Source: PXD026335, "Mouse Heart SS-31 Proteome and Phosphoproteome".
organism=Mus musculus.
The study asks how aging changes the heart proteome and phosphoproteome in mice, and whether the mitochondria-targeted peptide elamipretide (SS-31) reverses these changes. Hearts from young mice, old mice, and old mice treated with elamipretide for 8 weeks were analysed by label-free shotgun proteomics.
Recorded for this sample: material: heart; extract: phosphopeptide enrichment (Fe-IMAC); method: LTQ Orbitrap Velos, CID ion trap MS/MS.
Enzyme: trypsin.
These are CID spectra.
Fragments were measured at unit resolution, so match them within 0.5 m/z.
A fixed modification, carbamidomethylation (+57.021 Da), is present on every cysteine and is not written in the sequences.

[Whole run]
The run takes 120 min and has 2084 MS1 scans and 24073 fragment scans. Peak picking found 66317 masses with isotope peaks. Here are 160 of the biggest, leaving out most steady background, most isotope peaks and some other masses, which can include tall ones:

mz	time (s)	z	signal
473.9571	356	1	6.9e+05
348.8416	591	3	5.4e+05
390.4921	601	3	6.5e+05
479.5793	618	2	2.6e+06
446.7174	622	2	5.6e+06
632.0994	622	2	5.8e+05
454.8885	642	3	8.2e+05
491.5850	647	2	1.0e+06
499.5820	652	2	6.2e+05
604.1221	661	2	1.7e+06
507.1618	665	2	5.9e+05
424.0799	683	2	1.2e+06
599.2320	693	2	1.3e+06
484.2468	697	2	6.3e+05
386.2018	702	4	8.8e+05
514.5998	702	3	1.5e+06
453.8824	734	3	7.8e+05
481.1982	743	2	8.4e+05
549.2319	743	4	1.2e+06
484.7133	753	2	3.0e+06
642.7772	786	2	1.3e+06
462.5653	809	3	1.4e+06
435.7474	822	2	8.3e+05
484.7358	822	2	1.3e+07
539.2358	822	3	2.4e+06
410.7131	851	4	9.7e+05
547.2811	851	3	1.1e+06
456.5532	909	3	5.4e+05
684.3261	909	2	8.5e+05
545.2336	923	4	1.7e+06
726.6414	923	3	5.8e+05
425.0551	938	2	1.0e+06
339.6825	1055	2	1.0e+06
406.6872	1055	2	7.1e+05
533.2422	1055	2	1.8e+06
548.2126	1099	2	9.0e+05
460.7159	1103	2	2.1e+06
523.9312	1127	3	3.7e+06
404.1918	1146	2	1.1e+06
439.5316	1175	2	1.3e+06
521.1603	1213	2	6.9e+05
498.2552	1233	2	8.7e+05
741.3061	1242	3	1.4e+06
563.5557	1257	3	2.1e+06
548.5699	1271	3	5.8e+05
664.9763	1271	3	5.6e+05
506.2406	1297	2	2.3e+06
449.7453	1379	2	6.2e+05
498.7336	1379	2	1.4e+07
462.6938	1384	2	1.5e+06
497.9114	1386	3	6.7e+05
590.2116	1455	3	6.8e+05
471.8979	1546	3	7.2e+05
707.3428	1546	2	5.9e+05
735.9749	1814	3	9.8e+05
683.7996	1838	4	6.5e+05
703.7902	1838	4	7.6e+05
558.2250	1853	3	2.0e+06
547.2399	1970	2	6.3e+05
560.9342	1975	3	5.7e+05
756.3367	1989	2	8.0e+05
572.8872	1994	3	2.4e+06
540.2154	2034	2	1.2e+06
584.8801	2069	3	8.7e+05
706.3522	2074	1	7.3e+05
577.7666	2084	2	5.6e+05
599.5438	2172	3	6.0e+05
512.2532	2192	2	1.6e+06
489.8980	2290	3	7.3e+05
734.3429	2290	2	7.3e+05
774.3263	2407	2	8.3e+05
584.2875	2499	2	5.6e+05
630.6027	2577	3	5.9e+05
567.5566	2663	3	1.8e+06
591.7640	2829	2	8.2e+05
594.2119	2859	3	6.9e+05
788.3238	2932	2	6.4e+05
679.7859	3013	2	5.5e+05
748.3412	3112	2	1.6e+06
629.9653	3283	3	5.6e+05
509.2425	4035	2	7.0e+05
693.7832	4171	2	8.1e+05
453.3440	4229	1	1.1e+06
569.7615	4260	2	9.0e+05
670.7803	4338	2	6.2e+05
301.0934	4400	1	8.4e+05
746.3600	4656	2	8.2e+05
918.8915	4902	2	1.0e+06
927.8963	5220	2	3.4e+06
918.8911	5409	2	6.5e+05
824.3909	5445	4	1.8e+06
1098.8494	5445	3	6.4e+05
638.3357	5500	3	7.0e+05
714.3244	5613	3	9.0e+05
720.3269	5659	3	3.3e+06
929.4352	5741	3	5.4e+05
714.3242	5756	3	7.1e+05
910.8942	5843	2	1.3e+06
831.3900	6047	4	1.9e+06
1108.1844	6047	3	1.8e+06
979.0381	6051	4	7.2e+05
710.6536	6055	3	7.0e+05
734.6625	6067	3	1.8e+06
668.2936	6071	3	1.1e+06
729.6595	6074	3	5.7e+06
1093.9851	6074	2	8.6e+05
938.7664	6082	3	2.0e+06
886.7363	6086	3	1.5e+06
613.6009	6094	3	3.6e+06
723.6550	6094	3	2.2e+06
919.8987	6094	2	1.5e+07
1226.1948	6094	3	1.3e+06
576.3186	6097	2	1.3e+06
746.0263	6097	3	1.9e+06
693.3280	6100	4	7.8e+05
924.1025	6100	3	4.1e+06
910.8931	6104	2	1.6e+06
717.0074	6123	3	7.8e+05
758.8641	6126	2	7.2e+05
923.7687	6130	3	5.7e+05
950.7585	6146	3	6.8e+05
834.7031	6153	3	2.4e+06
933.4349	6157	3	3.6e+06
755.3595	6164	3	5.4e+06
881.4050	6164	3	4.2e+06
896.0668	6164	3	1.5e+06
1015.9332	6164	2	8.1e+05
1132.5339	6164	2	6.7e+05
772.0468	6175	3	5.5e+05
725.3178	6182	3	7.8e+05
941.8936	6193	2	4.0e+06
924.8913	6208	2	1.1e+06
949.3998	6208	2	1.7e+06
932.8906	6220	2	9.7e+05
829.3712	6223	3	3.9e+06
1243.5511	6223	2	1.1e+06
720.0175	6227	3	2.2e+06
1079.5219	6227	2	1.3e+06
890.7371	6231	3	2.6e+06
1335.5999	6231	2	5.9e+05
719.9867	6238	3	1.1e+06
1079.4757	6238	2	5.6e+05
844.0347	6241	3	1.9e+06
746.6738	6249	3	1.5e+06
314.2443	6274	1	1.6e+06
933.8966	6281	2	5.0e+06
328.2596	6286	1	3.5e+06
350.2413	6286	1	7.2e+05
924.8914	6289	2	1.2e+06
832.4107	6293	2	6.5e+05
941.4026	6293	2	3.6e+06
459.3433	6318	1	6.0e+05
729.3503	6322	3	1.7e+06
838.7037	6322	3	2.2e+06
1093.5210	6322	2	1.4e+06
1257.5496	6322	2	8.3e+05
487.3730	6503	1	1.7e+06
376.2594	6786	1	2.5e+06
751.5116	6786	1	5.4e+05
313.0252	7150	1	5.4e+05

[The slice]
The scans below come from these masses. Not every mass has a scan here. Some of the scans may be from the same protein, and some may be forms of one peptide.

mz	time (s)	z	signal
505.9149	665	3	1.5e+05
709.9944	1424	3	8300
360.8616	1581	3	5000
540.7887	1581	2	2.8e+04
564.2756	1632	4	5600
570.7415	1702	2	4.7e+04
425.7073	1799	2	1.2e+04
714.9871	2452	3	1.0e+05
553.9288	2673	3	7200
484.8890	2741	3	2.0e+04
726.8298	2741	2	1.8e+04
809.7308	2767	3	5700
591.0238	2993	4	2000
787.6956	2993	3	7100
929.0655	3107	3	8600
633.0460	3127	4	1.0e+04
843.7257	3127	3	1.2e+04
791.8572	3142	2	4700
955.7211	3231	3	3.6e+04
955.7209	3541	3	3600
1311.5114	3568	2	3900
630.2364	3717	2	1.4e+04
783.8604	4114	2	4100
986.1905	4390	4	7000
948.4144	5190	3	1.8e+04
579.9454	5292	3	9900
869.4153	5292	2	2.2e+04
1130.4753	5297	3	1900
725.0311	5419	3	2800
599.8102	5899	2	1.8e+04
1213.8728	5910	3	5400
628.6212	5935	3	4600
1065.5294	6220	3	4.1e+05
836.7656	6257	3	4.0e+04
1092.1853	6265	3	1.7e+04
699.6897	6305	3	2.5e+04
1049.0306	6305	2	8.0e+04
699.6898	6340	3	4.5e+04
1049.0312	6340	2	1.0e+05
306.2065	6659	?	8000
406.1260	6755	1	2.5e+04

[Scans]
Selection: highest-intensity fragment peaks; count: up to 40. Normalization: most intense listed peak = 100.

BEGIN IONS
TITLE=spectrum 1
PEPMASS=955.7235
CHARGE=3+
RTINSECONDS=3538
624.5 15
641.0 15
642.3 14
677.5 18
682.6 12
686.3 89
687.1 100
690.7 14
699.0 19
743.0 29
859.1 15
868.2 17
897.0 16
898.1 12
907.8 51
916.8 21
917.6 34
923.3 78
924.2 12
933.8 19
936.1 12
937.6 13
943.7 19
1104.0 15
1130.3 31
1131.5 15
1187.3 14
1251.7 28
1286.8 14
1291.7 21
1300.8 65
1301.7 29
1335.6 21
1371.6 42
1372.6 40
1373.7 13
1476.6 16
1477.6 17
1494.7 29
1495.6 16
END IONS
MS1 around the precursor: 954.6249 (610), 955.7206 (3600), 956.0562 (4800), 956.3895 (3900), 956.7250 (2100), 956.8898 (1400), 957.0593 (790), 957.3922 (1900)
Labelled peaks: 641.0 is b11++ or y5+, 642.3 is b12-H3PO4++, 677.5 is y13-H2O++, 686.3 is y13++, 699.0 is b13-H3PO4++, 743.0 is y14++, 868.2 is b17-H3PO4++ or b16++, 916.8 is b17++ or b18-H3PO4++, 923.3 is parent-H3PO4+++, 936.1 is y8+, 1104.0 is b21-H2O++, 1130.3 is y10+, 1187.3 is y11+, 1291.7 is b24-H2O++, 1300.8 is b24++, 1371.6 is y13+, 1372.6 is y13+ isotope, 1476.6 is b13-H2O+, 1494.7 is b13+, 1495.6 is b13+ isotope
Peptide matches:
#1 SRTLS(+79.97)QSS(+79.97)ESGTLPSGPPGHTM(+15.99)EVSC - 0.10
#2 SRTLS(+79.97)QSSES(+79.97)GTLPSGPPGHTM(+15.99)EVSC - 0.10
#3 SRTLSQS(+79.97)S(+79.97)ESGTLPSGPPGHTM(+15.99)EVSC - 0.10
#4 SRTLSQSS(+79.97)ES(+79.97)GTLPSGPPGHTM(+15.99)EVSC - 0.10
Same sequence; the site is what is uncertain.
From: Protein NDRG2 (Ndrg2, Q9QYG0), if the peptide is right

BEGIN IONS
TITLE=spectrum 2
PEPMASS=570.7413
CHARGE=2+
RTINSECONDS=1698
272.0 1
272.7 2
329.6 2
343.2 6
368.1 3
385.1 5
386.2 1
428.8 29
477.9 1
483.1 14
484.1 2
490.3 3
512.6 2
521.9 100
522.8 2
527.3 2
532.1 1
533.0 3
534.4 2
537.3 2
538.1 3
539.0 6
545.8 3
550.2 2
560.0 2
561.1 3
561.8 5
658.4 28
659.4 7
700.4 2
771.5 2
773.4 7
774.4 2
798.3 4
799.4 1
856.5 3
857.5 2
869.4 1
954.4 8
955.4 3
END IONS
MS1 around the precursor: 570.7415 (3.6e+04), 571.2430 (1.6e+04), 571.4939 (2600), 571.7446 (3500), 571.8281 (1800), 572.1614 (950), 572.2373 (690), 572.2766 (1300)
Labelled peaks: 343.2 is y3+, 368.1 is b3+, 385.1 is b4-H3PO4+, 386.2 is b4-H3PO4+ isotope, 428.8 is y8-H3PO4++, 483.1 is b4+, 484.1 is b4+ isotope, 490.3 is y4+, 521.9 is parent-H3PO4++, 561.8 is parent-H2O++, 658.4 is y6+, 659.4 is y6+ isotope, 773.4 is y7+, 774.4 is y7+ isotope, 798.3 is b7+, 799.4 is b7+ isotope, 856.5 is y8-H3PO4+, 857.5 is y8-H3PO4+ isotope, 954.4 is y8+
Peptide matches:
#1 SVT(+79.97)DPAM(+15.99)APR - 0.99
From: Nascent polypeptide-associated complex subunit alpha, muscle-specific form (Naca, P70670)

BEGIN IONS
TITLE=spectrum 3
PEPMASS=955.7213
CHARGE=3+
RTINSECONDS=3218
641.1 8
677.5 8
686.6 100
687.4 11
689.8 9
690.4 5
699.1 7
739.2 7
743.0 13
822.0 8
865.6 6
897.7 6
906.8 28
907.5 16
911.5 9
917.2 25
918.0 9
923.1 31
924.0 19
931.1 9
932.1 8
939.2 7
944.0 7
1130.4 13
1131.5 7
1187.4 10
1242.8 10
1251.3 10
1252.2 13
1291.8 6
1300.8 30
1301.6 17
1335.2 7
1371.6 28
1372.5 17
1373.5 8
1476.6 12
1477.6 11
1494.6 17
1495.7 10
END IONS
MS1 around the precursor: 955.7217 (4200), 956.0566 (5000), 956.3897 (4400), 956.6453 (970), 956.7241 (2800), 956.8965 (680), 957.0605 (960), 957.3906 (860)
Labelled peaks: 641.1 is y5+, 677.5 is y13-H2O++, 686.6 is y13++, 699.1 is b13-H3PO4++, 743.0 is y14++, 822.0 is y16++, 865.6 is y17++, 917.2 is b17++, 923.1 is parent-H3PO4+++, 1130.4 is y10+, 1131.5 is y10+ isotope, 1187.4 is y11+, 1251.3 is b23++, 1300.8 is b24++, 1335.2 is b25-H2O++, 1371.6 is y13+, 1372.5 is y13+ isotope, 1476.6 is b13-H2O+, 1477.6 is b13-H2O+ isotope, 1494.6 is b13+, 1495.7 is b13+ isotope
Peptide matches:
#1 SRTLS(+79.97)QS(+79.97)SESGTLPSGPPGHTM(+15.99)EVSC - 0.10
#2 SRTLS(+79.97)QSS(+79.97)ESGTLPSGPPGHTM(+15.99)EVSC - 0.10
#3 SRTLSQS(+79.97)S(+79.97)ESGTLPSGPPGHTM(+15.99)EVSC - 0.10
#4 SRTLS(+79.97)QSSES(+79.97)GTLPSGPPGHTM(+15.99)EVSC - 0.05
Same sequence; the site is what is uncertain.
From: Protein NDRG2 (Ndrg2, Q9QYG0), if the peptide is right

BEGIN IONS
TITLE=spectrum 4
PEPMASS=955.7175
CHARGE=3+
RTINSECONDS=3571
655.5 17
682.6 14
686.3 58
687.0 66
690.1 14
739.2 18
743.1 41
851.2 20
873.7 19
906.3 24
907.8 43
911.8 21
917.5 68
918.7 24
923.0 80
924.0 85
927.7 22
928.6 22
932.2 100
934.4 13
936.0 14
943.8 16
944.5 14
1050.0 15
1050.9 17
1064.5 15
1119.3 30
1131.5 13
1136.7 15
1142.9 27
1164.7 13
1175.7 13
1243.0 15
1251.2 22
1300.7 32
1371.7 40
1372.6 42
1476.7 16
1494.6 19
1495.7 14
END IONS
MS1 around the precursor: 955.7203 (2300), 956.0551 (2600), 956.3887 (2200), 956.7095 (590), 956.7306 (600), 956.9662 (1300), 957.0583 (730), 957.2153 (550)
Labelled peaks: 686.3 is y13++, 743.1 is y14++, 923.0 is parent-H3PO4+++, 1064.5 is b21-H3PO4++, 1251.2 is b23++, 1300.7 is b24++, 1371.7 is y13+, 1372.6 is y13+ isotope, 1494.6 is b13+, 1495.7 is b13+ isotope
Peptide matches:
#1 SRTLS(+79.97)QS(+79.97)SESGTLPSGPPGHTM(+15.99)EVSC - 0.10
#2 SRTLS(+79.97)QSS(+79.97)ESGTLPSGPPGHTM(+15.99)EVSC - 0.10
#3 SRTLS(+79.97)QSSES(+79.97)GTLPSGPPGHTM(+15.99)EVSC - 0.10
#4 SRTLSQS(+79.97)S(+79.97)ESGTLPSGPPGHTM(+15.99)EVSC - 0.05
Same sequence; the site is what is uncertain.
From: Protein NDRG2 (Ndrg2, Q9QYG0), if the peptide is right

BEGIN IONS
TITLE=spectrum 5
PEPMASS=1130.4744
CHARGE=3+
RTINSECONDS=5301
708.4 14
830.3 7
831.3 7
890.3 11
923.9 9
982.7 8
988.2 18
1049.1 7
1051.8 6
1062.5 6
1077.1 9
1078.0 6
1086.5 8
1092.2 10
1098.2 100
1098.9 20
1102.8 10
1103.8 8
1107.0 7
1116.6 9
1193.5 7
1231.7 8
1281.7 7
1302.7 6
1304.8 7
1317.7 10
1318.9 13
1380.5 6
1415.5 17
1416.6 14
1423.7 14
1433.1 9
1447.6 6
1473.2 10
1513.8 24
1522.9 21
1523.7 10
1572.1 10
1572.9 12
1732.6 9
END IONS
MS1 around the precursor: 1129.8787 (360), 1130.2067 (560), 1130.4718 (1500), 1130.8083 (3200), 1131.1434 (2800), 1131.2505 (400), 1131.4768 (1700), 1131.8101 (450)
Labelled peaks: 708.4 is b13++ or y12++, 830.3 is b15++, 890.3 is b8+, 988.2 is b18++ or y17++, 1062.5 is y9+, 1098.2 is parent-H3PO4+++, 1231.7 is b11+, 1302.7 is b12+, 1317.7 is y12-H3PO4+, 1415.5 is y12+ or b13+, 1423.7 is b26-H3PO4++, 1473.2 is b27-H3PO4++, 1522.9 is b28-H3PO4++, 1572.1 is b28++, 1572.9 is y29-H3PO4++ or b29-H3PO4++
Peptide matches:
#1 M(+15.99)GPFVERGPDEAIEDGEEGS(+79.97)EDDAEWVVTK - 0.85
From: EH domain-containing protein 2 (Ehd2, Q8BH64)

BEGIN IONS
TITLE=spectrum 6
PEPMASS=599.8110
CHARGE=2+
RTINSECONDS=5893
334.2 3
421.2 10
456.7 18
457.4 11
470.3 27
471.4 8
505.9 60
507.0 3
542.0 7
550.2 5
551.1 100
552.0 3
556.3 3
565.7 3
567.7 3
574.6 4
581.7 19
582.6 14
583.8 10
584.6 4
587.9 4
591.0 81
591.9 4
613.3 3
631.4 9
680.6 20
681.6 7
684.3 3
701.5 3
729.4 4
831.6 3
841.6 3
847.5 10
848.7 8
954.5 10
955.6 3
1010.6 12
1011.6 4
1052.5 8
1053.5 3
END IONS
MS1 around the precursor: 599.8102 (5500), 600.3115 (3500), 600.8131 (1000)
Labelled peaks: 334.2 is b3-H2O+, 421.2 is b4-H3PO4+, 470.3 is y4+, 471.4 is y4+ isotope, 505.9 is y8++, 551.1 is parent-H3PO4++, 556.3 is y9++, 591.0 is parent-H2O++, 631.4 is b6-H3PO4+, 680.6 is y6+, 681.6 is y6+ isotope, 729.4 is b6+, 841.6 is b8-H3PO4+, 847.5 is y7+, 954.5 is b9-H3PO4+, 955.6 is b9-H3PO4+ isotope, 1010.6 is y8+, 1011.6 is y8+ isotope, 1052.5 is b9+, 1053.5 is b9+ isotope
Peptide matches:
#1 STYS(+79.97)PLPLLK - 0.99
From: Cardiac-enriched FHL2-interacting protein (CEFIP, D3Z1D3)

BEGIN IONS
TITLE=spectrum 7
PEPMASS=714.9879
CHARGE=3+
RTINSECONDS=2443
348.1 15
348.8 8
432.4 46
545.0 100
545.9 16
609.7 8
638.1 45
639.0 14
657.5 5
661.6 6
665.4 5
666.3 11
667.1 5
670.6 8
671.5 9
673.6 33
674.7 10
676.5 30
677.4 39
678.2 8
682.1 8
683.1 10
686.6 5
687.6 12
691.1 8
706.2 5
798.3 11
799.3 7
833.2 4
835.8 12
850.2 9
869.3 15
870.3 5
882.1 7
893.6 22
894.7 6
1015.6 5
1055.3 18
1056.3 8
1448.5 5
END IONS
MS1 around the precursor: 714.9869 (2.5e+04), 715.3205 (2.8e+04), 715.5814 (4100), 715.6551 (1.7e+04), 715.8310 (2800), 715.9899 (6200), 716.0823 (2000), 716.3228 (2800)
Labelled peaks: 348.1 is y6++, 432.4 is y8++, 545.0 is y10++, 609.7 is y11++, 638.1 is y12++, 671.5 is y19-H2O+++, 673.6 is y13++, 677.4 is y6-H2O+ or y19+++, 798.3 is b7+, 799.3 is b7+ isotope, 850.2 is y16++, 869.3 is b8+, 870.3 is b8+ isotope, 893.6 is y17++, 1015.6 is y19++, 1055.3 is b10+, 1056.3 is b10+ isotope, 1448.5 is b14+
Peptide matches:
#1 (+42.01)-ADESS(+79.97)DAAGEPQPAPAPVRR - 0.60
#2 (+42.01)-ADES(+79.97)SDAAGEPQPAPAPVRR - 0.25
Same sequence; the site is what is uncertain.
From: Troponin I, cardiac muscle (Tnni3, P48787)

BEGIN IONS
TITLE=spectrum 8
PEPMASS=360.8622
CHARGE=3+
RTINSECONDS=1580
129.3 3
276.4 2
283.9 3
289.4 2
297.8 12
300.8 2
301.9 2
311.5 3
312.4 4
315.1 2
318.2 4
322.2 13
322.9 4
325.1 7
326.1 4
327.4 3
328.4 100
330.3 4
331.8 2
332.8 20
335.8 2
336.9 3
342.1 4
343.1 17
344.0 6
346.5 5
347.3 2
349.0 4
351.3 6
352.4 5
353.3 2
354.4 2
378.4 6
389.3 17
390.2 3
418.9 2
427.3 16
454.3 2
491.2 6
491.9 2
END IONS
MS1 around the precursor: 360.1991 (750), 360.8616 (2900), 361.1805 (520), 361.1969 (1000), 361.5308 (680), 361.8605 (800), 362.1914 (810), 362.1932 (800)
Labelled peaks: 297.8 is b6-H3PO4++, 315.1 is b3+, 322.2 is y8-H2O+++ or y8-NH3+++, 328.4 is parent-H3PO4+++, 389.3 is y3+, 390.2 is y3+ isotope, 427.3 is y7++
Peptide matches:
#1 VKSS(+79.97)PLIEK - 0.90
#2 VKS(+79.97)SPLIEK - 0.05
Same sequence; the site is what is uncertain.
From: CapZ-interacting protein (Rcsd1, Q3UZA1)

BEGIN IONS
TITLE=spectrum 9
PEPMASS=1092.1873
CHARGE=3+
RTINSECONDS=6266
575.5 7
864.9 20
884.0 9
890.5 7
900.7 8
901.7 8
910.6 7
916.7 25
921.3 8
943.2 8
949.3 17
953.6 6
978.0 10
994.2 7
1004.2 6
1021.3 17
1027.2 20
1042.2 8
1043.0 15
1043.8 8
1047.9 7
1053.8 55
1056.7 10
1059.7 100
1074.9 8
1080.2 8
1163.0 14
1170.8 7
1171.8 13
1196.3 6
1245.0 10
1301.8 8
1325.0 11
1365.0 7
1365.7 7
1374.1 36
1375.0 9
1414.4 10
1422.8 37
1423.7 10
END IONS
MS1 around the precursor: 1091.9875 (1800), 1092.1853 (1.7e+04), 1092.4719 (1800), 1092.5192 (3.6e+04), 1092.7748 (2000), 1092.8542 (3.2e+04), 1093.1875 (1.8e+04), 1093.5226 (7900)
Labelled peaks: 575.5 is y5+, 864.9 is y16++, 890.5 is b17-H3PO4++, 900.7 is y8+, 916.7 is y25+++, 921.3 is y17++, 978.0 is y18++, 1004.2 is b19-H3PO4++, 1042.2 is y19++, 1056.7 is y10+, 1059.7 is parent-H3PO4+++, 1163.0 is y22-H3PO4++, 1170.8 is y11+, 1245.0 is b23++ or b24-H3PO4++, 1301.8 is b25-H3PO4++, 1325.0 is y25-H3PO4++, 1374.1 is y25++, 1422.8 is y26++
Peptide matches:
#1 ATEEPS(+79.97)GTGS(+79.97)DELIKSDQVNGVLVLSLLDK - 0.30
#2 ATEEPS(+79.97)GT(+79.97)GSDELIKSDQVNGVLVLSLLDK - 0.25
#3 ATEEPSGT(+79.97)GS(+79.97)DELIKSDQVNGVLVLSLLDK - 0.15
#4 AT(+79.97)EEPS(+79.97)GTGSDELIKSDQVNGVLVLSLLDK - 0.05
Same sequence; the site is what is uncertain.
From: Caveolae-associated protein 1 (Cavin1, O54724), if the peptide is right

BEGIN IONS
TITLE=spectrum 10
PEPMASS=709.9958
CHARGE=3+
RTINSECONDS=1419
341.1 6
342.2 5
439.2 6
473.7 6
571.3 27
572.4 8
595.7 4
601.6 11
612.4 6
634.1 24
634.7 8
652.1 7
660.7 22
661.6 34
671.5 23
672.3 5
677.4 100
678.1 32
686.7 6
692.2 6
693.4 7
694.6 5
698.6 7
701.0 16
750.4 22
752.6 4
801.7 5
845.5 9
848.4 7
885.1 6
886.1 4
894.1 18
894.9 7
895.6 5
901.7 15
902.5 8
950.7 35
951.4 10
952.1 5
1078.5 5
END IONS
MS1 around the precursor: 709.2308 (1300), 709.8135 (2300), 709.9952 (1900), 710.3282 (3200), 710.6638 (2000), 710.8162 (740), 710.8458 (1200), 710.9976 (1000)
Labelled peaks: 341.1 is y3+, 439.2 is y9++, 473.7 is y10-H3PO4++, 634.1 is y18+++, 661.6 is b19+++, 677.4 is parent-H3PO4+++, 693.4 is y7+, 752.6 is y15-H3PO4++, 801.7 is y15++, 845.5 is b17-H3PO4++, 894.1 is y17++ or b18-H3PO4++, 901.7 is y18-H3PO4++, 950.7 is y18++
Peptide matches:
#1 VELGQNGEEKS(+79.97)PSGASHPPK - 0.80
#2 VELGQNGEEKSPS(+79.97)GASHPPK - 0.05
Same sequence; the site is what is uncertain.
From: CapZ-interacting protein (Rcsd1, Q3UZA1)

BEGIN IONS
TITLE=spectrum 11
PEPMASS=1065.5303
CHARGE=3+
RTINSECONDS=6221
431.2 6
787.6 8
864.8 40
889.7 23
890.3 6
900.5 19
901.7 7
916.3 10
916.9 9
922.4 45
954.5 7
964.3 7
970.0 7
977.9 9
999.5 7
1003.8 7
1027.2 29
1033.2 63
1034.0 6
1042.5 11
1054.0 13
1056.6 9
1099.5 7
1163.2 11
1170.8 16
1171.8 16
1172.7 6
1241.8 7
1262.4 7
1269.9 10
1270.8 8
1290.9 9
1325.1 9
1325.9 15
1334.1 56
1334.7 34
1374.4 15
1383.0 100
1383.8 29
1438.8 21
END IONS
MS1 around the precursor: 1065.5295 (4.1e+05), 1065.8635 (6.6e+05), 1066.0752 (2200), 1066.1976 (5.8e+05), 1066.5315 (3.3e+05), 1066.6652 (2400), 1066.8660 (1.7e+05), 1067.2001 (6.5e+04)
Labelled peaks: 431.2 is b4+, 787.6 is y7+, 864.8 is y16++, 900.5 is y8+, 901.7 is y8+ isotope, 916.3 is y26-H2O+++, 922.4 is y26+++, 954.5 is b18-H2O++, 964.3 is b19-H3PO4++, 977.9 is y18++, 999.5 is y9+, 1003.8 is b19-H2O++, 1033.2 is parent-H3PO4+++, 1042.5 is y19++, 1056.6 is y10+, 1170.8 is y11+, 1241.8 is y24-H2O++, 1269.9 is y12+, 1270.8 is y12+ isotope, 1334.1 is y25++, 1383.0 is y26++
Peptide matches:
#1 ATEEPS(+79.97)GTGSDELIKSDQVNGVLVLSLLDK - 0.35
#2 ATEEPSGT(+79.97)GSDELIKSDQVNGVLVLSLLDK - 0.30
#3 ATEEPSGTGS(+79.97)DELIKSDQVNGVLVLSLLDK - 0.15
#4 ATEEPSGTGSDELIKS(+79.97)DQVNGVLVLSLLDK - 0.10
Same sequence; the site is what is uncertain.
From: Caveolae-associated protein 1 (Cavin1, O54724)

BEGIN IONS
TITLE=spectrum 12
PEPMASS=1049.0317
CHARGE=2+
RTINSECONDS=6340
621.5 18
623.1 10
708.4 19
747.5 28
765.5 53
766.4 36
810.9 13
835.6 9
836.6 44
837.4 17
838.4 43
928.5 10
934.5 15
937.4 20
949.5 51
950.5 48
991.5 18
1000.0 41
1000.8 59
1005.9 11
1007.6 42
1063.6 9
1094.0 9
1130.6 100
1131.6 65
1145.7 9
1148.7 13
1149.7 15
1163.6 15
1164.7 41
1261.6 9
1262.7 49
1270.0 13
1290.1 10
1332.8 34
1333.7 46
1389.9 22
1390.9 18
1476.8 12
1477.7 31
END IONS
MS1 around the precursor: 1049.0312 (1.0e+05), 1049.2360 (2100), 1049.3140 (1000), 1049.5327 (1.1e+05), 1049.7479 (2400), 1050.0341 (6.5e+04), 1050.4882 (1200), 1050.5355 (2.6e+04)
Labelled peaks: 621.5 is y5+, 623.1 is y12-H2O++, 708.4 is y6+, 765.5 is y7+, 835.6 is b8+, 836.6 is y8+, 837.4 is y8+ isotope, 838.4 is y16++, 934.5 is b9+, 937.4 is y18++, 949.5 is y9+, 1000.0 is parent-H3PO4++, 1130.6 is b11-H2O+, 1131.6 is b11-H2O+ isotope, 1145.7 is y11-H2O+, 1148.7 is b11+, 1163.6 is y11+, 1164.7 is y12-H3PO4+, 1261.6 is b12+, 1262.7 is y12+, 1332.8 is b13+, 1333.7 is y13+, 1389.9 is b14+, 1390.9 is b14+ isotope, 1476.8 is b15+
Peptide matches:
#1 (-17.03)-QIPTPEDAVTILAGSPLS(+79.97)PK - 0.90
#2 (-17.03)-QIPTPEDAVTILAGS(+79.97)PLSPK - 0.10
Same sequence; the site is what is uncertain.
From: Nascent polypeptide-associated complex subunit alpha, muscle-specific form (Naca, P70670)

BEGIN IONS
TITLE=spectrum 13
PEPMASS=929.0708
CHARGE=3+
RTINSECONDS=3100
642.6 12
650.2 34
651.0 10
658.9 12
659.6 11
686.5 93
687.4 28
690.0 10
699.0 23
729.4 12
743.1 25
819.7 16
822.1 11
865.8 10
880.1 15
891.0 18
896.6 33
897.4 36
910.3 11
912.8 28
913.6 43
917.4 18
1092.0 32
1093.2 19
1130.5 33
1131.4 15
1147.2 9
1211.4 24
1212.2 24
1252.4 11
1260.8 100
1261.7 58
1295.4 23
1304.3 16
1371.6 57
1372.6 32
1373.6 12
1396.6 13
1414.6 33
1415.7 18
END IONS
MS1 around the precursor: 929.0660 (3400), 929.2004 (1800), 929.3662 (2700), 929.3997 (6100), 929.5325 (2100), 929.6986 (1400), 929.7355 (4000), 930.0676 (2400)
Labelled peaks: 658.9 is b13-H3PO4++, 686.5 is y13++, 699.0 is b13-H2O++, 743.1 is y14++, 822.1 is y16++, 865.8 is y17++, 896.6 is parent-H3PO4+++, 910.3 is b8-NH3+, 1130.5 is y10+, 1131.4 is y10+ isotope, 1211.4 is b23++ or b24-H3PO4++, 1260.8 is b24++, 1295.4 is b25-H2O++, 1304.3 is b25++, 1371.6 is y13+, 1372.6 is y13+ isotope, 1396.6 is b13-H2O+, 1414.6 is b13+, 1415.7 is b13+ isotope
Peptide matches:
#1 SRTLS(+79.97)QSSESGTLPSGPPGHTM(+15.99)EVSC - 0.20
#2 SRTLSQS(+79.97)SESGTLPSGPPGHTM(+15.99)EVSC - 0.20
#3 SRTLSQSS(+79.97)ESGTLPSGPPGHTM(+15.99)EVSC - 0.20
#4 S(+79.97)RTLSQSSESGTLPSGPPGHTM(+15.99)EVSC - 0.10
Same sequence; the site is what is uncertain.
From: Protein NDRG2 (Ndrg2, Q9QYG0), if the peptide is right

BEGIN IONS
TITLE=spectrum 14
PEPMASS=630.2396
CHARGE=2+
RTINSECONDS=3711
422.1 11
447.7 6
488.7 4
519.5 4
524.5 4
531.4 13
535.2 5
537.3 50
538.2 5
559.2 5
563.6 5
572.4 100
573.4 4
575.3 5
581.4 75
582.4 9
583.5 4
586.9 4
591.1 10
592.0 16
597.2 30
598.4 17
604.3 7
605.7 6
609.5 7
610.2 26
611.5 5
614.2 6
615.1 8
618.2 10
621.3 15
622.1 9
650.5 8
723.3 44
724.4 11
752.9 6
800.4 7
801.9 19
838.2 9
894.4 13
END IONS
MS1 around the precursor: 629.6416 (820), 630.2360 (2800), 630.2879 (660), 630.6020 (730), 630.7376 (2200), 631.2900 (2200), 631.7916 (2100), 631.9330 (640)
Labelled peaks: 422.1 is y3+, 531.4 is y8++, 537.3 is y4+, 538.2 is y4+ isotope, 581.4 is parent-H3PO4++, 610.2 is b5+, 621.3 is parent-H2O++, 650.5 is y5+, 723.3 is b6+, 724.4 is b6+ isotope, 838.2 is b7+, 894.4 is y7+
Peptide matches:
#1 (-17.03)-QSS(+79.97)PFLDDCK - 0.80
#2 (-17.03)-QS(+79.97)SPFLDDCK - 0.05
Same sequence; the site is what is uncertain.
From: RNA-binding protein 20 (Rbm20, Q3UQS8)

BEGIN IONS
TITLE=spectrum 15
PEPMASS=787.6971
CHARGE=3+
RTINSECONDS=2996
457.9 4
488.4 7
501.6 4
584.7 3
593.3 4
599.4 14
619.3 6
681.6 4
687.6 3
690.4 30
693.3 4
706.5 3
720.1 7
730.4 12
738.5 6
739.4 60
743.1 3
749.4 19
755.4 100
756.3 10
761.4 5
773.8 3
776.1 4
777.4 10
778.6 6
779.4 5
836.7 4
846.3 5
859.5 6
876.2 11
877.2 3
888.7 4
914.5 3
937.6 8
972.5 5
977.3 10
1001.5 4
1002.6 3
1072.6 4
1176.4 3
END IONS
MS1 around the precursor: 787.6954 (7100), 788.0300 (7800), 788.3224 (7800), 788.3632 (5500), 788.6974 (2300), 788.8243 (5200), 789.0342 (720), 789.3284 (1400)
Labelled peaks: 457.9 is y8++, 488.4 is y4+, 690.4 is y6+, 706.5 is y13++, 755.4 is parent-H3PO4+++, 777.4 is y7+, 876.2 is y16++, 888.7 is b17-H3PO4++, 914.5 is y8+, 937.6 is b17++, 1001.5 is y9+, 1002.6 is y9+ isotope, 1072.6 is y10+, 1176.4 is b10+
Peptide matches:
#1 GEQES(+79.97)PKNPEIASHSSDSLLR - 0.99
From: Cardiac-enriched FHL2-interacting protein (CEFIP, D3Z1D3)

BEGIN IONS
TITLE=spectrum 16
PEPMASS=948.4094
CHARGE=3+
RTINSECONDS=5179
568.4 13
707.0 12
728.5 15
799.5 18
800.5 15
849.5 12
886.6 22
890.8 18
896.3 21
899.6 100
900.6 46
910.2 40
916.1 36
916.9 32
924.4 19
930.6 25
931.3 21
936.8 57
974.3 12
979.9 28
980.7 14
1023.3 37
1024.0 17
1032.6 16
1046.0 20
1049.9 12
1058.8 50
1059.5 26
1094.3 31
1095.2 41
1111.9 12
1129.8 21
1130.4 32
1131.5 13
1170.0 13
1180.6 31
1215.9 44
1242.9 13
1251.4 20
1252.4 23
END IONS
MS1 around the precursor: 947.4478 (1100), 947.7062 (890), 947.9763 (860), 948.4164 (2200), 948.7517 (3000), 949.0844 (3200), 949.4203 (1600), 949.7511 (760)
Labelled peaks: 568.4 is b7-H2O+, 728.5 is b9+, 799.5 is b10+, 886.6 is b11+, 916.1 is parent-H3PO4+++, 930.6 is y23-H3PO4++, 979.9 is y23++, 1023.3 is y24++, 1032.6 is y12+, 1058.8 is y25++, 1094.3 is y26++, 1129.8 is b14+ or y27++, 1215.9 is y29++, 1251.4 is y30++
Peptide matches:
#1 (+42.01)-AASAAATAAASAATAASAASGS(+79.97)PGSGEGSAGGEK - 0.65
#2 (+42.01)-AASAAATAAASAATAASAAS(+79.97)GSPGSGEGSAGGEK - 0.10
#3 (+42.01)-AASAAATAAASAATAAS(+79.97)AASGSPGSGEGSAGGEK - 0.05
Same sequence; the site is what is uncertain.
From: Transcription intermediary factor 1-beta (Trim28, Q62318)

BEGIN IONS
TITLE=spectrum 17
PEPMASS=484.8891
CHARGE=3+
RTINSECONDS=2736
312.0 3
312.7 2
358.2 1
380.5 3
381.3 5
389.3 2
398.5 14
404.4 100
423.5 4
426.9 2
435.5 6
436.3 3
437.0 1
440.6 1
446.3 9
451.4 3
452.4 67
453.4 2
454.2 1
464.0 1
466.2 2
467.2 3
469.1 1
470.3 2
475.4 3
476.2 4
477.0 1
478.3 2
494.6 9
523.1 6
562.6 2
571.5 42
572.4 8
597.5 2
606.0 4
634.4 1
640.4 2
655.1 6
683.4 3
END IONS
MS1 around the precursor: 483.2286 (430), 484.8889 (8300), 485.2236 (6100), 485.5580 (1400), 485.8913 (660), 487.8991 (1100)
Labelled peaks: 312.0 is b3+, 389.3 is y7++, 398.5 is b8-H2O++, 404.4 is y12-H3PO4+++, 451.4 is b10-H3PO4++, 452.4 is parent-H3PO4+++, 466.2 is b5+, 494.6 is y9++ or b11-H3PO4++, 571.5 is y11++, 606.0 is y12-H3PO4++, 683.4 is y13++
Peptide matches:
#1 SGS(+79.97)PGPLHSVSGYK - 0.95
From: RNA-binding protein 20 (Rbm20, Q3UQS8)

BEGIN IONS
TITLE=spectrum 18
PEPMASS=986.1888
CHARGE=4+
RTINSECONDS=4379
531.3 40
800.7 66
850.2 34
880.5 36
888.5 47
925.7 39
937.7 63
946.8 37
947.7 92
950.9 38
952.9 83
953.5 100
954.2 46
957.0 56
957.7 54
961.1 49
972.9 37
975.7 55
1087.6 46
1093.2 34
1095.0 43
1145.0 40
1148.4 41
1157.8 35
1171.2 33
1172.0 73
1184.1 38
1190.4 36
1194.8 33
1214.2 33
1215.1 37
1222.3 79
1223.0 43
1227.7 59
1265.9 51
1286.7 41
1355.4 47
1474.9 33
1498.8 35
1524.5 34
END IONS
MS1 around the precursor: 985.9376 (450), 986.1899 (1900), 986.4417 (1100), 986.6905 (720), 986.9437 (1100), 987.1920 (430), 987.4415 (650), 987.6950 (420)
Labelled peaks: 531.3 is y5+, 975.7 is y9+, 1222.3 is y21++, 1498.8 is b14+
Peptide matches:
#1 VQGEAVSNIQENTQTPT(+79.97)VQEESEEEEVDETGVEVK as its M+1 isotope - 0.20
#2 VQGEAVSNIQENTQTPTVQEES(+79.97)EEEEVDETGVEVK as its M+1 isotope - 0.15
#3 VQGEAVSNIQENTQT(+79.97)PTVQEESEEEEVDETGVEVK as its M+1 isotope - 0.15
Same sequence; the site is what is uncertain.
From: Nascent polypeptide-associated complex subunit alpha, muscle-specific form (Naca, P70670), if the peptide is right

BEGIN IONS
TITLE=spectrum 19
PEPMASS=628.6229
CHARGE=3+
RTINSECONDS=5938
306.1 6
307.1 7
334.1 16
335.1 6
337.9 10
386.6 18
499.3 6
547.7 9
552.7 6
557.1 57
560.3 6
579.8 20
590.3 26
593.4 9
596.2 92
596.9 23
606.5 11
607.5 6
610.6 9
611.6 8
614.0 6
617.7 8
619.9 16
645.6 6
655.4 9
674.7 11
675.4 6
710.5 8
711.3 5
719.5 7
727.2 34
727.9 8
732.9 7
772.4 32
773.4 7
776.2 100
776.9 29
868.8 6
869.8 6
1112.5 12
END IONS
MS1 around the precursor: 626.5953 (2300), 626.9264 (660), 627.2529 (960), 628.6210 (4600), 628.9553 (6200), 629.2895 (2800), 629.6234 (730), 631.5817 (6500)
Labelled peaks: 306.1 is a2+, 334.1 is b2+, 386.6 is y6++, 557.1 is b9++, 560.3 is y4+, 579.8 is y14+++, 596.2 is parent-H3PO4+++, 606.5 is y11-H3PO4++, 619.9 is y10++, 655.4 is y11++, 710.5 is y12-H2O++, 719.5 is y12++, 727.2 is y13-H3PO4++, 732.9 is b13-H3PO4++, 772.4 is y6+, 773.4 is y6+ isotope, 776.2 is y13++, 868.8 is y14++, 1112.5 is b9+
Peptide matches:
#1 FWLQAEHLSPDAS(+79.97)FR - 0.99
From: Myomesin 2 (Myom2, Q14BI5)

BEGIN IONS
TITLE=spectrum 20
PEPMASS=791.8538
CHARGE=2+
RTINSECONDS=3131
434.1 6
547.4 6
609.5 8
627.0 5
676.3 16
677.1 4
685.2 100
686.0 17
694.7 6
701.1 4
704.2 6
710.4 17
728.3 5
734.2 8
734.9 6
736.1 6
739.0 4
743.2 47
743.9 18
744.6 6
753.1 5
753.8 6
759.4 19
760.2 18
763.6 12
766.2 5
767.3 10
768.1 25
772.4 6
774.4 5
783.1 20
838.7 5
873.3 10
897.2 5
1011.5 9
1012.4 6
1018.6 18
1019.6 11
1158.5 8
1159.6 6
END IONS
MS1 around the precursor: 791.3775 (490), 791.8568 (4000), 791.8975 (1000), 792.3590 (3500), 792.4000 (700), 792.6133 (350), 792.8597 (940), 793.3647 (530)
Labelled peaks: 685.2 is y12++, 710.4 is y6+, 743.2 is parent-H3PO4++, 774.4 is b7+, 783.1 is parent-H2O++, 1011.5 is y9+, 1012.4 is y9+ isotope, 1158.5 is y10+, 1159.6 is y10+ isotope
Peptide matches:
#1 VDPIM(+15.99)SDVTPTS(+79.97)PK - 0.60
#2 VDPIM(+15.99)SDVT(+79.97)PTSPK - 0.20
#3 VDPIM(+15.99)SDVTPT(+79.97)SPK - 0.05
Same sequence; the site is what is uncertain.
From: Nascent polypeptide-associated complex subunit alpha, muscle-specific form (Naca, P70670)

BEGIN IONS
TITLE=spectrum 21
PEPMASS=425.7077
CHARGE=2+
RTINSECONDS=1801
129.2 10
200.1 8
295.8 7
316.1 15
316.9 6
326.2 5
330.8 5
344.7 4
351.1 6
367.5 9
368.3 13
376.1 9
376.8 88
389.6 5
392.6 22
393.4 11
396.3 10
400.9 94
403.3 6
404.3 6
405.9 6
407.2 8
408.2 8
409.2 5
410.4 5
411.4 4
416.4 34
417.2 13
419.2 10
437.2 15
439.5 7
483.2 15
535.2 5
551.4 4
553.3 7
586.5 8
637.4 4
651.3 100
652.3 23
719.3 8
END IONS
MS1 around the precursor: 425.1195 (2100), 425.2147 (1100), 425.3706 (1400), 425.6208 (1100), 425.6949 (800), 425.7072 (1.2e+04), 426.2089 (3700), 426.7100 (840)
Labelled peaks: 200.1 is b2+, 316.1 is y3+, 368.3 is b4+, 376.8 is parent-H3PO4++, 416.4 is parent-H2O++, 437.2 is b5-H3PO4+, 483.2 is y4+, 535.2 is b5+, 553.3 is y6-H3PO4+, 651.3 is y6+, 652.3 is y6+ isotope, 719.3 is b7+
Peptide matches:
#1 AKPAS(+79.97)PSL - 0.98
From: Protein bicaudal D homolog 2 (Bicd2, Q921C5)

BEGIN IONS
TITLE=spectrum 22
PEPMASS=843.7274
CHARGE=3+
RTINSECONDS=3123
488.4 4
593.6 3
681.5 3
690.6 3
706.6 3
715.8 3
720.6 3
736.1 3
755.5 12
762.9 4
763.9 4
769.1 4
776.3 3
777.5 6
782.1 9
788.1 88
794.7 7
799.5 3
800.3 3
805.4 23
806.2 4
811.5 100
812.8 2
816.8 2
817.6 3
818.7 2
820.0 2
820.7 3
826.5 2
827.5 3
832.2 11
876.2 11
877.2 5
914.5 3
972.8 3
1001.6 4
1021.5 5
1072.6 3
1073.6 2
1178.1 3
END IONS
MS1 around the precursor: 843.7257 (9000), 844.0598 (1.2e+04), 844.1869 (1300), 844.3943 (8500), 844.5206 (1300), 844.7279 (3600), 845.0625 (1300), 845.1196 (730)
Against scan 15, the neutral mass is about 168.09 Da heavier. Shared peaks include scan 15's y4+, y6+, y7+, y8+, y9+ and y13++. Moved by the same mass, divided by the ion's charge: scan 15's b17++ to 1021.5 (b19++ here).
Labelled peaks: 488.4 is y4+, 593.6 is y11++, 690.6 is y6+, 706.6 is y13++, 715.8 is b14-H3PO4++, 777.5 is y7+, 782.1 is y21-H2O+++ or y21-NH3+++, 788.1 is y21+++, 811.5 is parent-H3PO4+++, 827.5 is y15++, 876.2 is y16++ or b8+, 914.5 is y8+, 1001.6 is y9+, 1021.5 is b19++, 1178.1 is b22++
Peptide matches:
#1 APGEQES(+79.97)PKNPEIASHSSDSLLR - 0.99
From: Cardiac-enriched FHL2-interacting protein (CEFIP, D3Z1D3)

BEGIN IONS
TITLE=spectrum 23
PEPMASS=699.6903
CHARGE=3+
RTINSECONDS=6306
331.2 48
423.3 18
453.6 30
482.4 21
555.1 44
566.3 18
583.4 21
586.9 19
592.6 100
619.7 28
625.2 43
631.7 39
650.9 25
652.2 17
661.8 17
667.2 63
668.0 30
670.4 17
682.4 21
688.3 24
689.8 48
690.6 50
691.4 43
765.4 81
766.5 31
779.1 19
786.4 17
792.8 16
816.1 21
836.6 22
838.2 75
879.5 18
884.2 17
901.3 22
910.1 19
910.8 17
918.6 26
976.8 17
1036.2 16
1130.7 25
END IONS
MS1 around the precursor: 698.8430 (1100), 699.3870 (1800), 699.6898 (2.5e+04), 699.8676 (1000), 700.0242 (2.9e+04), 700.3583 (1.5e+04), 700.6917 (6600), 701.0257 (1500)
The same neutral mass as scan 12, in a different charge state. A modification may sit on another residue here, which would move the fragments between the two sites. Recurring here: scan 12's y7+, y8+ and y16++.
Labelled peaks: 331.2 is y3+, 423.3 is b4+, 631.7 is b12++, 765.4 is y7+, 766.5 is y7+ isotope, 779.1 is b15++, 836.6 is y8+, 838.2 is y16++, 879.5 is y17-H2O++, 884.2 is b17++, 918.6 is b18-H2O++, 1130.7 is b11-H2O+
Peptide matches:
#1 (-17.03)-QIPTPEDAVTILAGS(+79.97)PLSPK - 0.85
From: Nascent polypeptide-associated complex subunit alpha, muscle-specific form (Naca, P70670)

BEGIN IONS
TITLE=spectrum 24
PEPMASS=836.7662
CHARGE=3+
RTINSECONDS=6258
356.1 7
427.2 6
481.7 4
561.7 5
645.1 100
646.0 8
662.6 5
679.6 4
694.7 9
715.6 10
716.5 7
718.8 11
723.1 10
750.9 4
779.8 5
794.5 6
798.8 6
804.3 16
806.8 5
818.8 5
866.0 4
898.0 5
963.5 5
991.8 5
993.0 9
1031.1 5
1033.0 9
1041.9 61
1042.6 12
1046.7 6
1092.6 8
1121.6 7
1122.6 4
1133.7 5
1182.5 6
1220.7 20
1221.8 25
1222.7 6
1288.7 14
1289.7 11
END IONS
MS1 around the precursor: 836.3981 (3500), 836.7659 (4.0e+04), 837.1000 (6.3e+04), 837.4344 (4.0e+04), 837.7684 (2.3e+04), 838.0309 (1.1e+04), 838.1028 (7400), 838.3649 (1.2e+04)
Labelled peaks: 356.1 is b3+, 427.2 is b4+, 645.1 is y12++, 694.7 is y13++, 715.6 is y7+, 723.1 is y14++, 804.3 is parent-H3PO4+++, 993.0 is y20++, 1033.0 is y21-NH3++ or y21-H2O++, 1041.9 is y21++, 1092.6 is y10+, 1121.6 is b12+, 1122.6 is b12+ isotope, 1220.7 is b13+, 1288.7 is y12+, 1289.7 is y12+ isotope
Peptide matches:
#1 (-17.03)-QFPAPPASATLGVPVS(+79.97)PLPATEGLK - 0.90
From: Nascent polypeptide-associated complex subunit alpha, muscle-specific form (Naca, P70670)

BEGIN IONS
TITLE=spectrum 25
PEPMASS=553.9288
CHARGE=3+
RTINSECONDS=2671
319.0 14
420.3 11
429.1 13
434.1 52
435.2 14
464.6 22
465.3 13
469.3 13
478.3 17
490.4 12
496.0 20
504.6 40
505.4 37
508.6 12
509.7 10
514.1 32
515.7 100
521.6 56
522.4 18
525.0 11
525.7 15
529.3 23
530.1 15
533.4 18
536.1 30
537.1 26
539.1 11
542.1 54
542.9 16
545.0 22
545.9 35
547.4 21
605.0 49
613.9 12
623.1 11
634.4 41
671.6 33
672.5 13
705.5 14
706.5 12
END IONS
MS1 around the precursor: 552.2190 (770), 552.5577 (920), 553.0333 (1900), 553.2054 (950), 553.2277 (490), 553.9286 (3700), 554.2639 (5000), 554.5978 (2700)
Labelled peaks: 319.0 is y3+, 434.1 is y4+, 435.2 is y4+ isotope, 478.3 is b9++, 514.1 is b10++, 521.6 is parent-H3PO4+++, 529.3 is y5-H2O+, 547.4 is y5+, 613.9 is b12++ or y12-H2O++, 634.4 is y6+, 671.6 is b13++, 705.5 is y7+
Peptide matches:
#1 SRTAS(+79.97)LTSAASIDGSR - 0.30
#2 S(+79.97)RTASLTSAASIDGSR - 0.25
#3 SRTASLTS(+79.97)AASIDGSR - 0.15
#4 SRTASLT(+79.97)SAASIDGSR - 0.10
Same sequence; the site is what is uncertain.
From: Protein NDRG2 (Ndrg2, Q9QYG0), if the peptide is right

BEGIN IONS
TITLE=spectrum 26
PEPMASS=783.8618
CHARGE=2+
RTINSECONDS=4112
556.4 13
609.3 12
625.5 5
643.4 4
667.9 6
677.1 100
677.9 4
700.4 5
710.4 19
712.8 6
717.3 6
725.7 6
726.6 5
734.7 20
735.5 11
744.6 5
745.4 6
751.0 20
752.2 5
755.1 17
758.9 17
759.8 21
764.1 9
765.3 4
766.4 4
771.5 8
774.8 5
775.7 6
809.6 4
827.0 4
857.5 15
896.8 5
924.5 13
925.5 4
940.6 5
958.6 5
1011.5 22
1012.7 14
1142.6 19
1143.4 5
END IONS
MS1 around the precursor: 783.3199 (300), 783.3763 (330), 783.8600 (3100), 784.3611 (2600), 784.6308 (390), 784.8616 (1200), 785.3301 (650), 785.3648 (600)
Labelled peaks: 556.4 is b5+, 609.3 is y5+, 625.5 is b6-H2O+, 643.4 is b6+, 677.1 is y12++, 710.4 is y6+, 809.6 is y7+, 857.5 is b8+, 924.5 is y8+, 925.5 is y8+ isotope, 940.6 is b9-H2O+, 958.6 is b9+, 1011.5 is y9+, 1012.7 is y9+ isotope, 1142.6 is y10+, 1143.4 is y10+ isotope
Peptide matches:
#1 VDPIMSDVTPTS(+79.97)PK - 0.85
#2 VDPIMSDVTPT(+79.97)SPK - 0.10
Same sequence; the site is what is uncertain.
From: Nascent polypeptide-associated complex subunit alpha, muscle-specific form (Naca, P70670)

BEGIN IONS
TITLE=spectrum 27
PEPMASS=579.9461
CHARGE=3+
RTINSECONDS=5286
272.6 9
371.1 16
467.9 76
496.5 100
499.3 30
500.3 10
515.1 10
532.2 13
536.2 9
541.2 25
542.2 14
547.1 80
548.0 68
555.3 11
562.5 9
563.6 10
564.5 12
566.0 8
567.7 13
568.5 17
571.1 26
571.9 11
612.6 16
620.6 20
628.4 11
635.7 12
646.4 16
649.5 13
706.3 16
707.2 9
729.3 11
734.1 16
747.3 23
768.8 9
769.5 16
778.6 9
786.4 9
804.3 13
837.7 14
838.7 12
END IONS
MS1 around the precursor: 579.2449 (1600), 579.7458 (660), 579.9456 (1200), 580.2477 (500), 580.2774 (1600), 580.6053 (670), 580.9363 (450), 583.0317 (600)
Labelled peaks: 371.1 is y3+ or y6++, 467.9 is y8++, 496.5 is y9++, 499.3 is y4+, 500.3 is y4+ isotope, 515.1 is b10-H3PO4++, 547.1 is y10++, 612.6 is y5+, 620.6 is b11++, 628.4 is y11++, 635.7 is b12-H3PO4++, 646.4 is b5+, 706.3 is b7-H3PO4+, 707.2 is b7-H3PO4+ isotope, 729.3 is b6-H2O+, 734.1 is b13++, 747.3 is b6+, 769.5 is y13++, 804.3 is b7+, 837.7 is y7+
Peptide matches:
#1 SLS(+79.97)DYTGPPQLQVPR - 0.90
#2 S(+79.97)LSDYTGPPQLQVPR - 0.05
Same sequence; the site is what is uncertain.
From: Supervillin (Svil, Q8K4L3)

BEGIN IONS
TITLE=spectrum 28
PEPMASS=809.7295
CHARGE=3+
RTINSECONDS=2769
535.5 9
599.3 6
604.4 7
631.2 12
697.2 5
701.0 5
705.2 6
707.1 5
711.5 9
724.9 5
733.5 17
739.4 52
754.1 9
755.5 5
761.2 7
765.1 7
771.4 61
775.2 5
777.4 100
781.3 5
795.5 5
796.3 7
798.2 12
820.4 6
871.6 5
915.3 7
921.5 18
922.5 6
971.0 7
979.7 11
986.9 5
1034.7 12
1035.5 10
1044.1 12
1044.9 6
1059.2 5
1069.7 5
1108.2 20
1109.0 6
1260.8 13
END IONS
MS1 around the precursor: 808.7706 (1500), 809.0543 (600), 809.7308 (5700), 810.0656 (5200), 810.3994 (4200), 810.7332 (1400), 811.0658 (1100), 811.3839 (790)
Labelled peaks: 535.5 is b10-H3PO4++, 599.3 is b5+, 604.4 is y5+, 631.2 is y11++, 705.2 is b13-H3PO4++, 733.5 is y6+, 739.4 is y19+++ or b7-H2O+, 754.1 is b13++, 755.5 is b14-H3PO4++, 777.4 is parent-H3PO4+++, 820.4 is y7+, 871.6 is y15++, 915.3 is y16++, 921.5 is y8+, 922.5 is y8+ isotope, 979.7 is y17++, 1034.7 is y9+, 1035.5 is y18-H2O++ or y18-NH3++, 1044.1 is y18++, 1059.2 is y19-H3PO4++, 1069.7 is b10-H3PO4+, 1108.2 is y19++, 1260.8 is y11+
Peptide matches:
#1 LVKEESARSS(+79.97)PELTSESLTQR - 0.70
#2 LVKEESARS(+79.97)SPELTSESLTQR - 0.15
#3 LVKEES(+79.97)ARSSPELTSESLTQR - 0.15
Same sequence; the site is what is uncertain.
From: Supervillin (Svil, Q8K4L3)

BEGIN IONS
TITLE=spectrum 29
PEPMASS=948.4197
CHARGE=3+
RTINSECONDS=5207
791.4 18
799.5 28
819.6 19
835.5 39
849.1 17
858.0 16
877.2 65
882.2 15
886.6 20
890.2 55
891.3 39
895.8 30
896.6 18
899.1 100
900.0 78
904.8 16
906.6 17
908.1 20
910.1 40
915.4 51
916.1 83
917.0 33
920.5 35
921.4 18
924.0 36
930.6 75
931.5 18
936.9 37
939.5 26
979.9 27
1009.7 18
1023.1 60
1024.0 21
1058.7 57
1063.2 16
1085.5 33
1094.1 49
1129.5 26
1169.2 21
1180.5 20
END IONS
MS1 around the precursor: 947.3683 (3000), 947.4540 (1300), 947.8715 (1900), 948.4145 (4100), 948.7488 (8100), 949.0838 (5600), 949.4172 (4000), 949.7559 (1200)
Labelled peaks: 791.4 is y9+, 799.5 is b10+, 858.0 is y20++, 886.6 is b11+, 906.6 is b22++, 916.1 is parent-H3PO4+++, 939.5 is b12-H2O+, 1009.7 is y25-H3PO4++, 1023.1 is y24++, 1058.7 is y25++, 1094.1 is y26++, 1129.5 is b14+ or y27++, 1180.5 is y28++
Peptide matches:
#1 (+42.01)-AASAAATAAASAATAASAASGS(+79.97)PGSGEGSAGGEK - 0.40
#2 (+42.01)-AASAAATAAASAATAASAAS(+79.97)GSPGSGEGSAGGEK - 0.10
#3 (+42.01)-AASAAATAAASAATAAS(+79.97)AASGSPGSGEGSAGGEK - 0.05
Same sequence; the site is what is uncertain.
From: Transcription intermediary factor 1-beta (Trim28, Q62318), if the peptide is right

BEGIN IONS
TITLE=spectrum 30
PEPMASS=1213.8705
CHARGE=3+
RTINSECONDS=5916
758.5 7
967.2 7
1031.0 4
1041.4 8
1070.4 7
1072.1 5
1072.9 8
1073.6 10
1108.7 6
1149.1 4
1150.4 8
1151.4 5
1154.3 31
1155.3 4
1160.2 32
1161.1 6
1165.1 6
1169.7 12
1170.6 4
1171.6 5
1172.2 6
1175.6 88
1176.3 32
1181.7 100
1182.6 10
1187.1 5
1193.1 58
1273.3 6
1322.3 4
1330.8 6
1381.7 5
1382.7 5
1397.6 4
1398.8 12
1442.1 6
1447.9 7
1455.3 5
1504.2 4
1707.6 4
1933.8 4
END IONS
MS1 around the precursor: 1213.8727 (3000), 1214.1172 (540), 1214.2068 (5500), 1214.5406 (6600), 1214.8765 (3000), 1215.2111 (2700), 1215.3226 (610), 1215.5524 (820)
Labelled peaks: 758.5 is y7+, 967.2 is b16++, 1041.4 is y10+, 1108.7 is b19++, 1322.3 is y24++, 1381.7 is b11+, 1382.7 is b11+ isotope, 1397.6 is y14-H3PO4+, 1707.6 is y16+
Peptide matches:
#1 (+42.01)-M(+15.99)EDVTLHIVERPYSGFPDASS(+79.97)EGPEPTQGEAR - 0.50
#2 (+42.01)-M(+15.99)EDVTLHIVERPYSGFPDAS(+79.97)SEGPEPTQGEAR - 0.35
Same sequence; the site is what is uncertain.
From: Caveolae-associated protein 1 (Cavin1, O54724)

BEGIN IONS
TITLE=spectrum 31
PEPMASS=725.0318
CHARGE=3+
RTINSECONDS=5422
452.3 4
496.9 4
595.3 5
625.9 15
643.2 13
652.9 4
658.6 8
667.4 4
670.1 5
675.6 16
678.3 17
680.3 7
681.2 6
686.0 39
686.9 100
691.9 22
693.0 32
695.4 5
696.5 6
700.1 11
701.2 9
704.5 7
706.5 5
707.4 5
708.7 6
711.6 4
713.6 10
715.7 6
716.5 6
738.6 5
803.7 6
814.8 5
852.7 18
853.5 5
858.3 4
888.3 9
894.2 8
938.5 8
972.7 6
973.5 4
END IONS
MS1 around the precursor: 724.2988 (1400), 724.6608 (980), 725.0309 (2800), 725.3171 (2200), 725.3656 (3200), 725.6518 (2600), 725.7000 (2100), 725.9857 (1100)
Labelled peaks: 452.3 is b5-H2O+, 595.3 is y5+, 852.7 is y17++, 938.5 is y19++
Peptide matches:
#1 EAPATPSVGVIAVSGEIS(+79.97)PSPK - 0.50
#2 EAPATPSVGVIAVSGEISPS(+79.97)PK - 0.35
Same sequence; the site is what is uncertain.
From: Nascent polypeptide-associated complex subunit alpha, muscle-specific form (Naca, P70670)

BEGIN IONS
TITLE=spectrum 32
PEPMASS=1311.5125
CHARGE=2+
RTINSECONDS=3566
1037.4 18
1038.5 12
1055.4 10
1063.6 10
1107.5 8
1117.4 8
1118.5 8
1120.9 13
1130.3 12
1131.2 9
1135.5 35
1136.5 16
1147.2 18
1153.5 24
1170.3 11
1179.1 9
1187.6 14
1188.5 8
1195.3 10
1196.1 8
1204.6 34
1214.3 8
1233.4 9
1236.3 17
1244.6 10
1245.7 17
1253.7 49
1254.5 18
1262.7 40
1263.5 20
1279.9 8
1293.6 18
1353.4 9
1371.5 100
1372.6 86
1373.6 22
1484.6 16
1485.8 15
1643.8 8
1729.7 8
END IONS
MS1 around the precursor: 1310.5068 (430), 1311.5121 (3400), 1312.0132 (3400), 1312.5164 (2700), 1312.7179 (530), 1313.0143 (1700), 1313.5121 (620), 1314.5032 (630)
Labelled peaks: 1037.4 is b9+, 1038.5 is b9+ isotope, 1130.3 is y10+, 1131.2 is y10+ isotope, 1153.5 is b11-H3PO4+, 1179.1 is b22++, 1187.6 is y11+, 1188.5 is y11+ isotope, 1204.6 is y22++, 1233.4 is b11-H2O+, 1262.7 is parent-H3PO4++, 1353.4 is y13-H2O+, 1371.5 is y13+, 1372.6 is y13+ isotope, 1484.6 is y14+, 1485.8 is y14+ isotope, 1729.7 is y17+
Peptide matches:
#1 TLS(+79.97)QSS(+79.97)ESGTLPSGPPGHTM(+15.99)EVSC - 0.15
#2 TLS(+79.97)QS(+79.97)SESGTLPSGPPGHTM(+15.99)EVSC - 0.15
#3 TLSQS(+79.97)S(+79.97)ESGTLPSGPPGHTM(+15.99)EVSC - 0.15
#4 TLSQS(+79.97)SES(+79.97)GTLPSGPPGHTM(+15.99)EVSC - 0.05
Same sequence; the site is what is uncertain.
From: Protein NDRG2 (Ndrg2, Q9QYG0), if the peptide is right

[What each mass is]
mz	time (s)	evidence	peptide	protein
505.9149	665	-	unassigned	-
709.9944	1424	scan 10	VELGQNGEEKS(+79.97)PSGASHPPK (site uncertain)	Rcsd1
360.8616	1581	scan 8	VKSS(+79.97)PLIEK (site uncertain)	Rcsd1
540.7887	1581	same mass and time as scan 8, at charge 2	VKSS(+79.97)PLIEK (site uncertain)	Rcsd1
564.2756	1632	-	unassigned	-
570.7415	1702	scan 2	SVT(+79.97)DPAM(+15.99)APR	Naca
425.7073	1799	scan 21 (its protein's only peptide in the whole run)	AKPAS(+79.97)PSL	Bicd2 (rests on one peptide)
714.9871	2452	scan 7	(+42.01)-ADESS(+79.97)DAAGEPQPAPAPVRR (site uncertain)	Tnni3
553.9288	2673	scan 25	SRTAS(+79.97)LTSAASIDGSR (only a guess)	Ndrg2, if the peptide is right
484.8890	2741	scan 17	SGS(+79.97)PGPLHSVSGYK	Rbm20
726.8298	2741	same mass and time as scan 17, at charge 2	SGS(+79.97)PGPLHSVSGYK	Rbm20
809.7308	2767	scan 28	LVKEESARSS(+79.97)PELTSESLTQR (site uncertain)	Svil
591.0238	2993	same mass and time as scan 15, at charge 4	GEQES(+79.97)PKNPEIASHSSDSLLR	CEFIP
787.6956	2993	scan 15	GEQES(+79.97)PKNPEIASHSSDSLLR	CEFIP
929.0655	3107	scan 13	SRTLS(+79.97)QSSESGTLPSGPPGHTM(+15.99)EVSC (only a guess)	Ndrg2, if the peptide is right
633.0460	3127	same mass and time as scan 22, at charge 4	APGEQES(+79.97)PKNPEIASHSSDSLLR	CEFIP
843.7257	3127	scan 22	APGEQES(+79.97)PKNPEIASHSSDSLLR	CEFIP
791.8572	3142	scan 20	VDPIM(+15.99)SDVTPTS(+79.97)PK (site uncertain)	Naca
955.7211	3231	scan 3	SRTLS(+79.97)QS(+79.97)SESGTLPSGPPGHTM(+15.99)EVSC (only a guess)	Ndrg2, if the peptide is right
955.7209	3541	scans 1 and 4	SRTLS(+79.97)QS(+79.97)SESGTLPSGPPGHTM(+15.99)EVSC (only a guess)	Ndrg2, if the peptide is right
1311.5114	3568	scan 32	TLS(+79.97)QSS(+79.97)ESGTLPSGPPGHTM(+15.99)EVSC (only a guess)	Ndrg2, if the peptide is right
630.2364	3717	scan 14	(-17.03)-QSS(+79.97)PFLDDCK (site uncertain)	Rbm20
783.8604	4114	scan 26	VDPIMSDVTPTS(+79.97)PK (site uncertain)	Naca
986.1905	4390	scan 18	VQGEAVSNIQENTQTPT(+79.97)VQEESEEEEVDETGVEVK as its M+1 isotope (only a guess)	Naca, if the peptide is right
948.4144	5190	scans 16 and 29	(+42.01)-AASAAATAAASAATAASAASGS(+79.97)PGSGEGSAGGEK (site uncertain)	Trim28
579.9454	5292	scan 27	SLS(+79.97)DYTGPPQLQVPR (site uncertain)	Svil
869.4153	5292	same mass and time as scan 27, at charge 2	SLS(+79.97)DYTGPPQLQVPR (site uncertain)	Svil
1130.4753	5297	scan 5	M(+15.99)GPFVERGPDEAIEDGEEGS(+79.97)EDDAEWVVTK	Ehd2
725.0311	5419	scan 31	EAPATPSVGVIAVSGEIS(+79.97)PSPK (site uncertain)	Naca
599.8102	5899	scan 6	STYS(+79.97)PLPLLK	CEFIP
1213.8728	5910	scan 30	(+42.01)-M(+15.99)EDVTLHIVERPYSGFPDASS(+79.97)EGPEPTQGEAR (site uncertain)	Cavin1
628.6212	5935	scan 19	FWLQAEHLSPDAS(+79.97)FR	Myom2
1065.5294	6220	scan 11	ATEEPS(+79.97)GTGSDELIKSDQVNGVLVLSLLDK (site uncertain)	Cavin1
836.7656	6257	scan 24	(-17.03)-QFPAPPASATLGVPVS(+79.97)PLPATEGLK	Naca
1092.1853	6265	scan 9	ATEEPS(+79.97)GTGS(+79.97)DELIKSDQVNGVLVLSLLDK (only a guess)	Cavin1, if the peptide is right
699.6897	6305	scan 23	(-17.03)-QIPTPEDAVTILAGS(+79.97)PLSPK	Naca
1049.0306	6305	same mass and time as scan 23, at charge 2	(-17.03)-QIPTPEDAVTILAGS(+79.97)PLSPK	Naca
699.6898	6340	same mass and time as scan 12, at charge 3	(-17.03)-QIPTPEDAVTILAGSPLS(+79.97)PK (site uncertain)	Naca
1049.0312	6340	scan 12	(-17.03)-QIPTPEDAVTILAGSPLS(+79.97)PK (site uncertain)	Naca
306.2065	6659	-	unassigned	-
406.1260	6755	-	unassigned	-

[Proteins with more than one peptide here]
- Scans 2, 12, 20, 23, 24, 26 and 31: 5 peptides of Nascent polypeptide-associated complex subunit alpha, muscle-specific form (Naca, P70670). These scans cover residues 455-479, 588-597, 811-824, 1160-1179 and 1189-1210 of its 2187 residues. Scan 18 may belong here too.
- Scans 6, 15 and 22: 3 peptides of Cardiac-enriched FHL2-interacting protein (CEFIP, D3Z1D3). These scans cover residues 215-237 and 515-524 of its 1412 residues.
- Scans 8 and 10: 2 peptides of CapZ-interacting protein (Rcsd1, Q3UZA1). These scans cover residues 58-77 and 80-88 of its 412 residues.
- Scans 11 and 30: 2 peptides of Caveolae-associated protein 1 (Cavin1, O54724). These scans cover residues 1-62 of its 392 residues. Scan 9 may belong here too.
- Scans 14 and 17: 2 peptides of RNA-binding protein 20 (Rbm20, Q3UQS8). These scans cover residues 726-739 and 1036-1045 of its 1199 residues.
- Scans 27 and 28: 2 peptides of Supervillin (Svil, Q8K4L3). These scans cover residues 291-311 and 508-522 of its 2170 residues.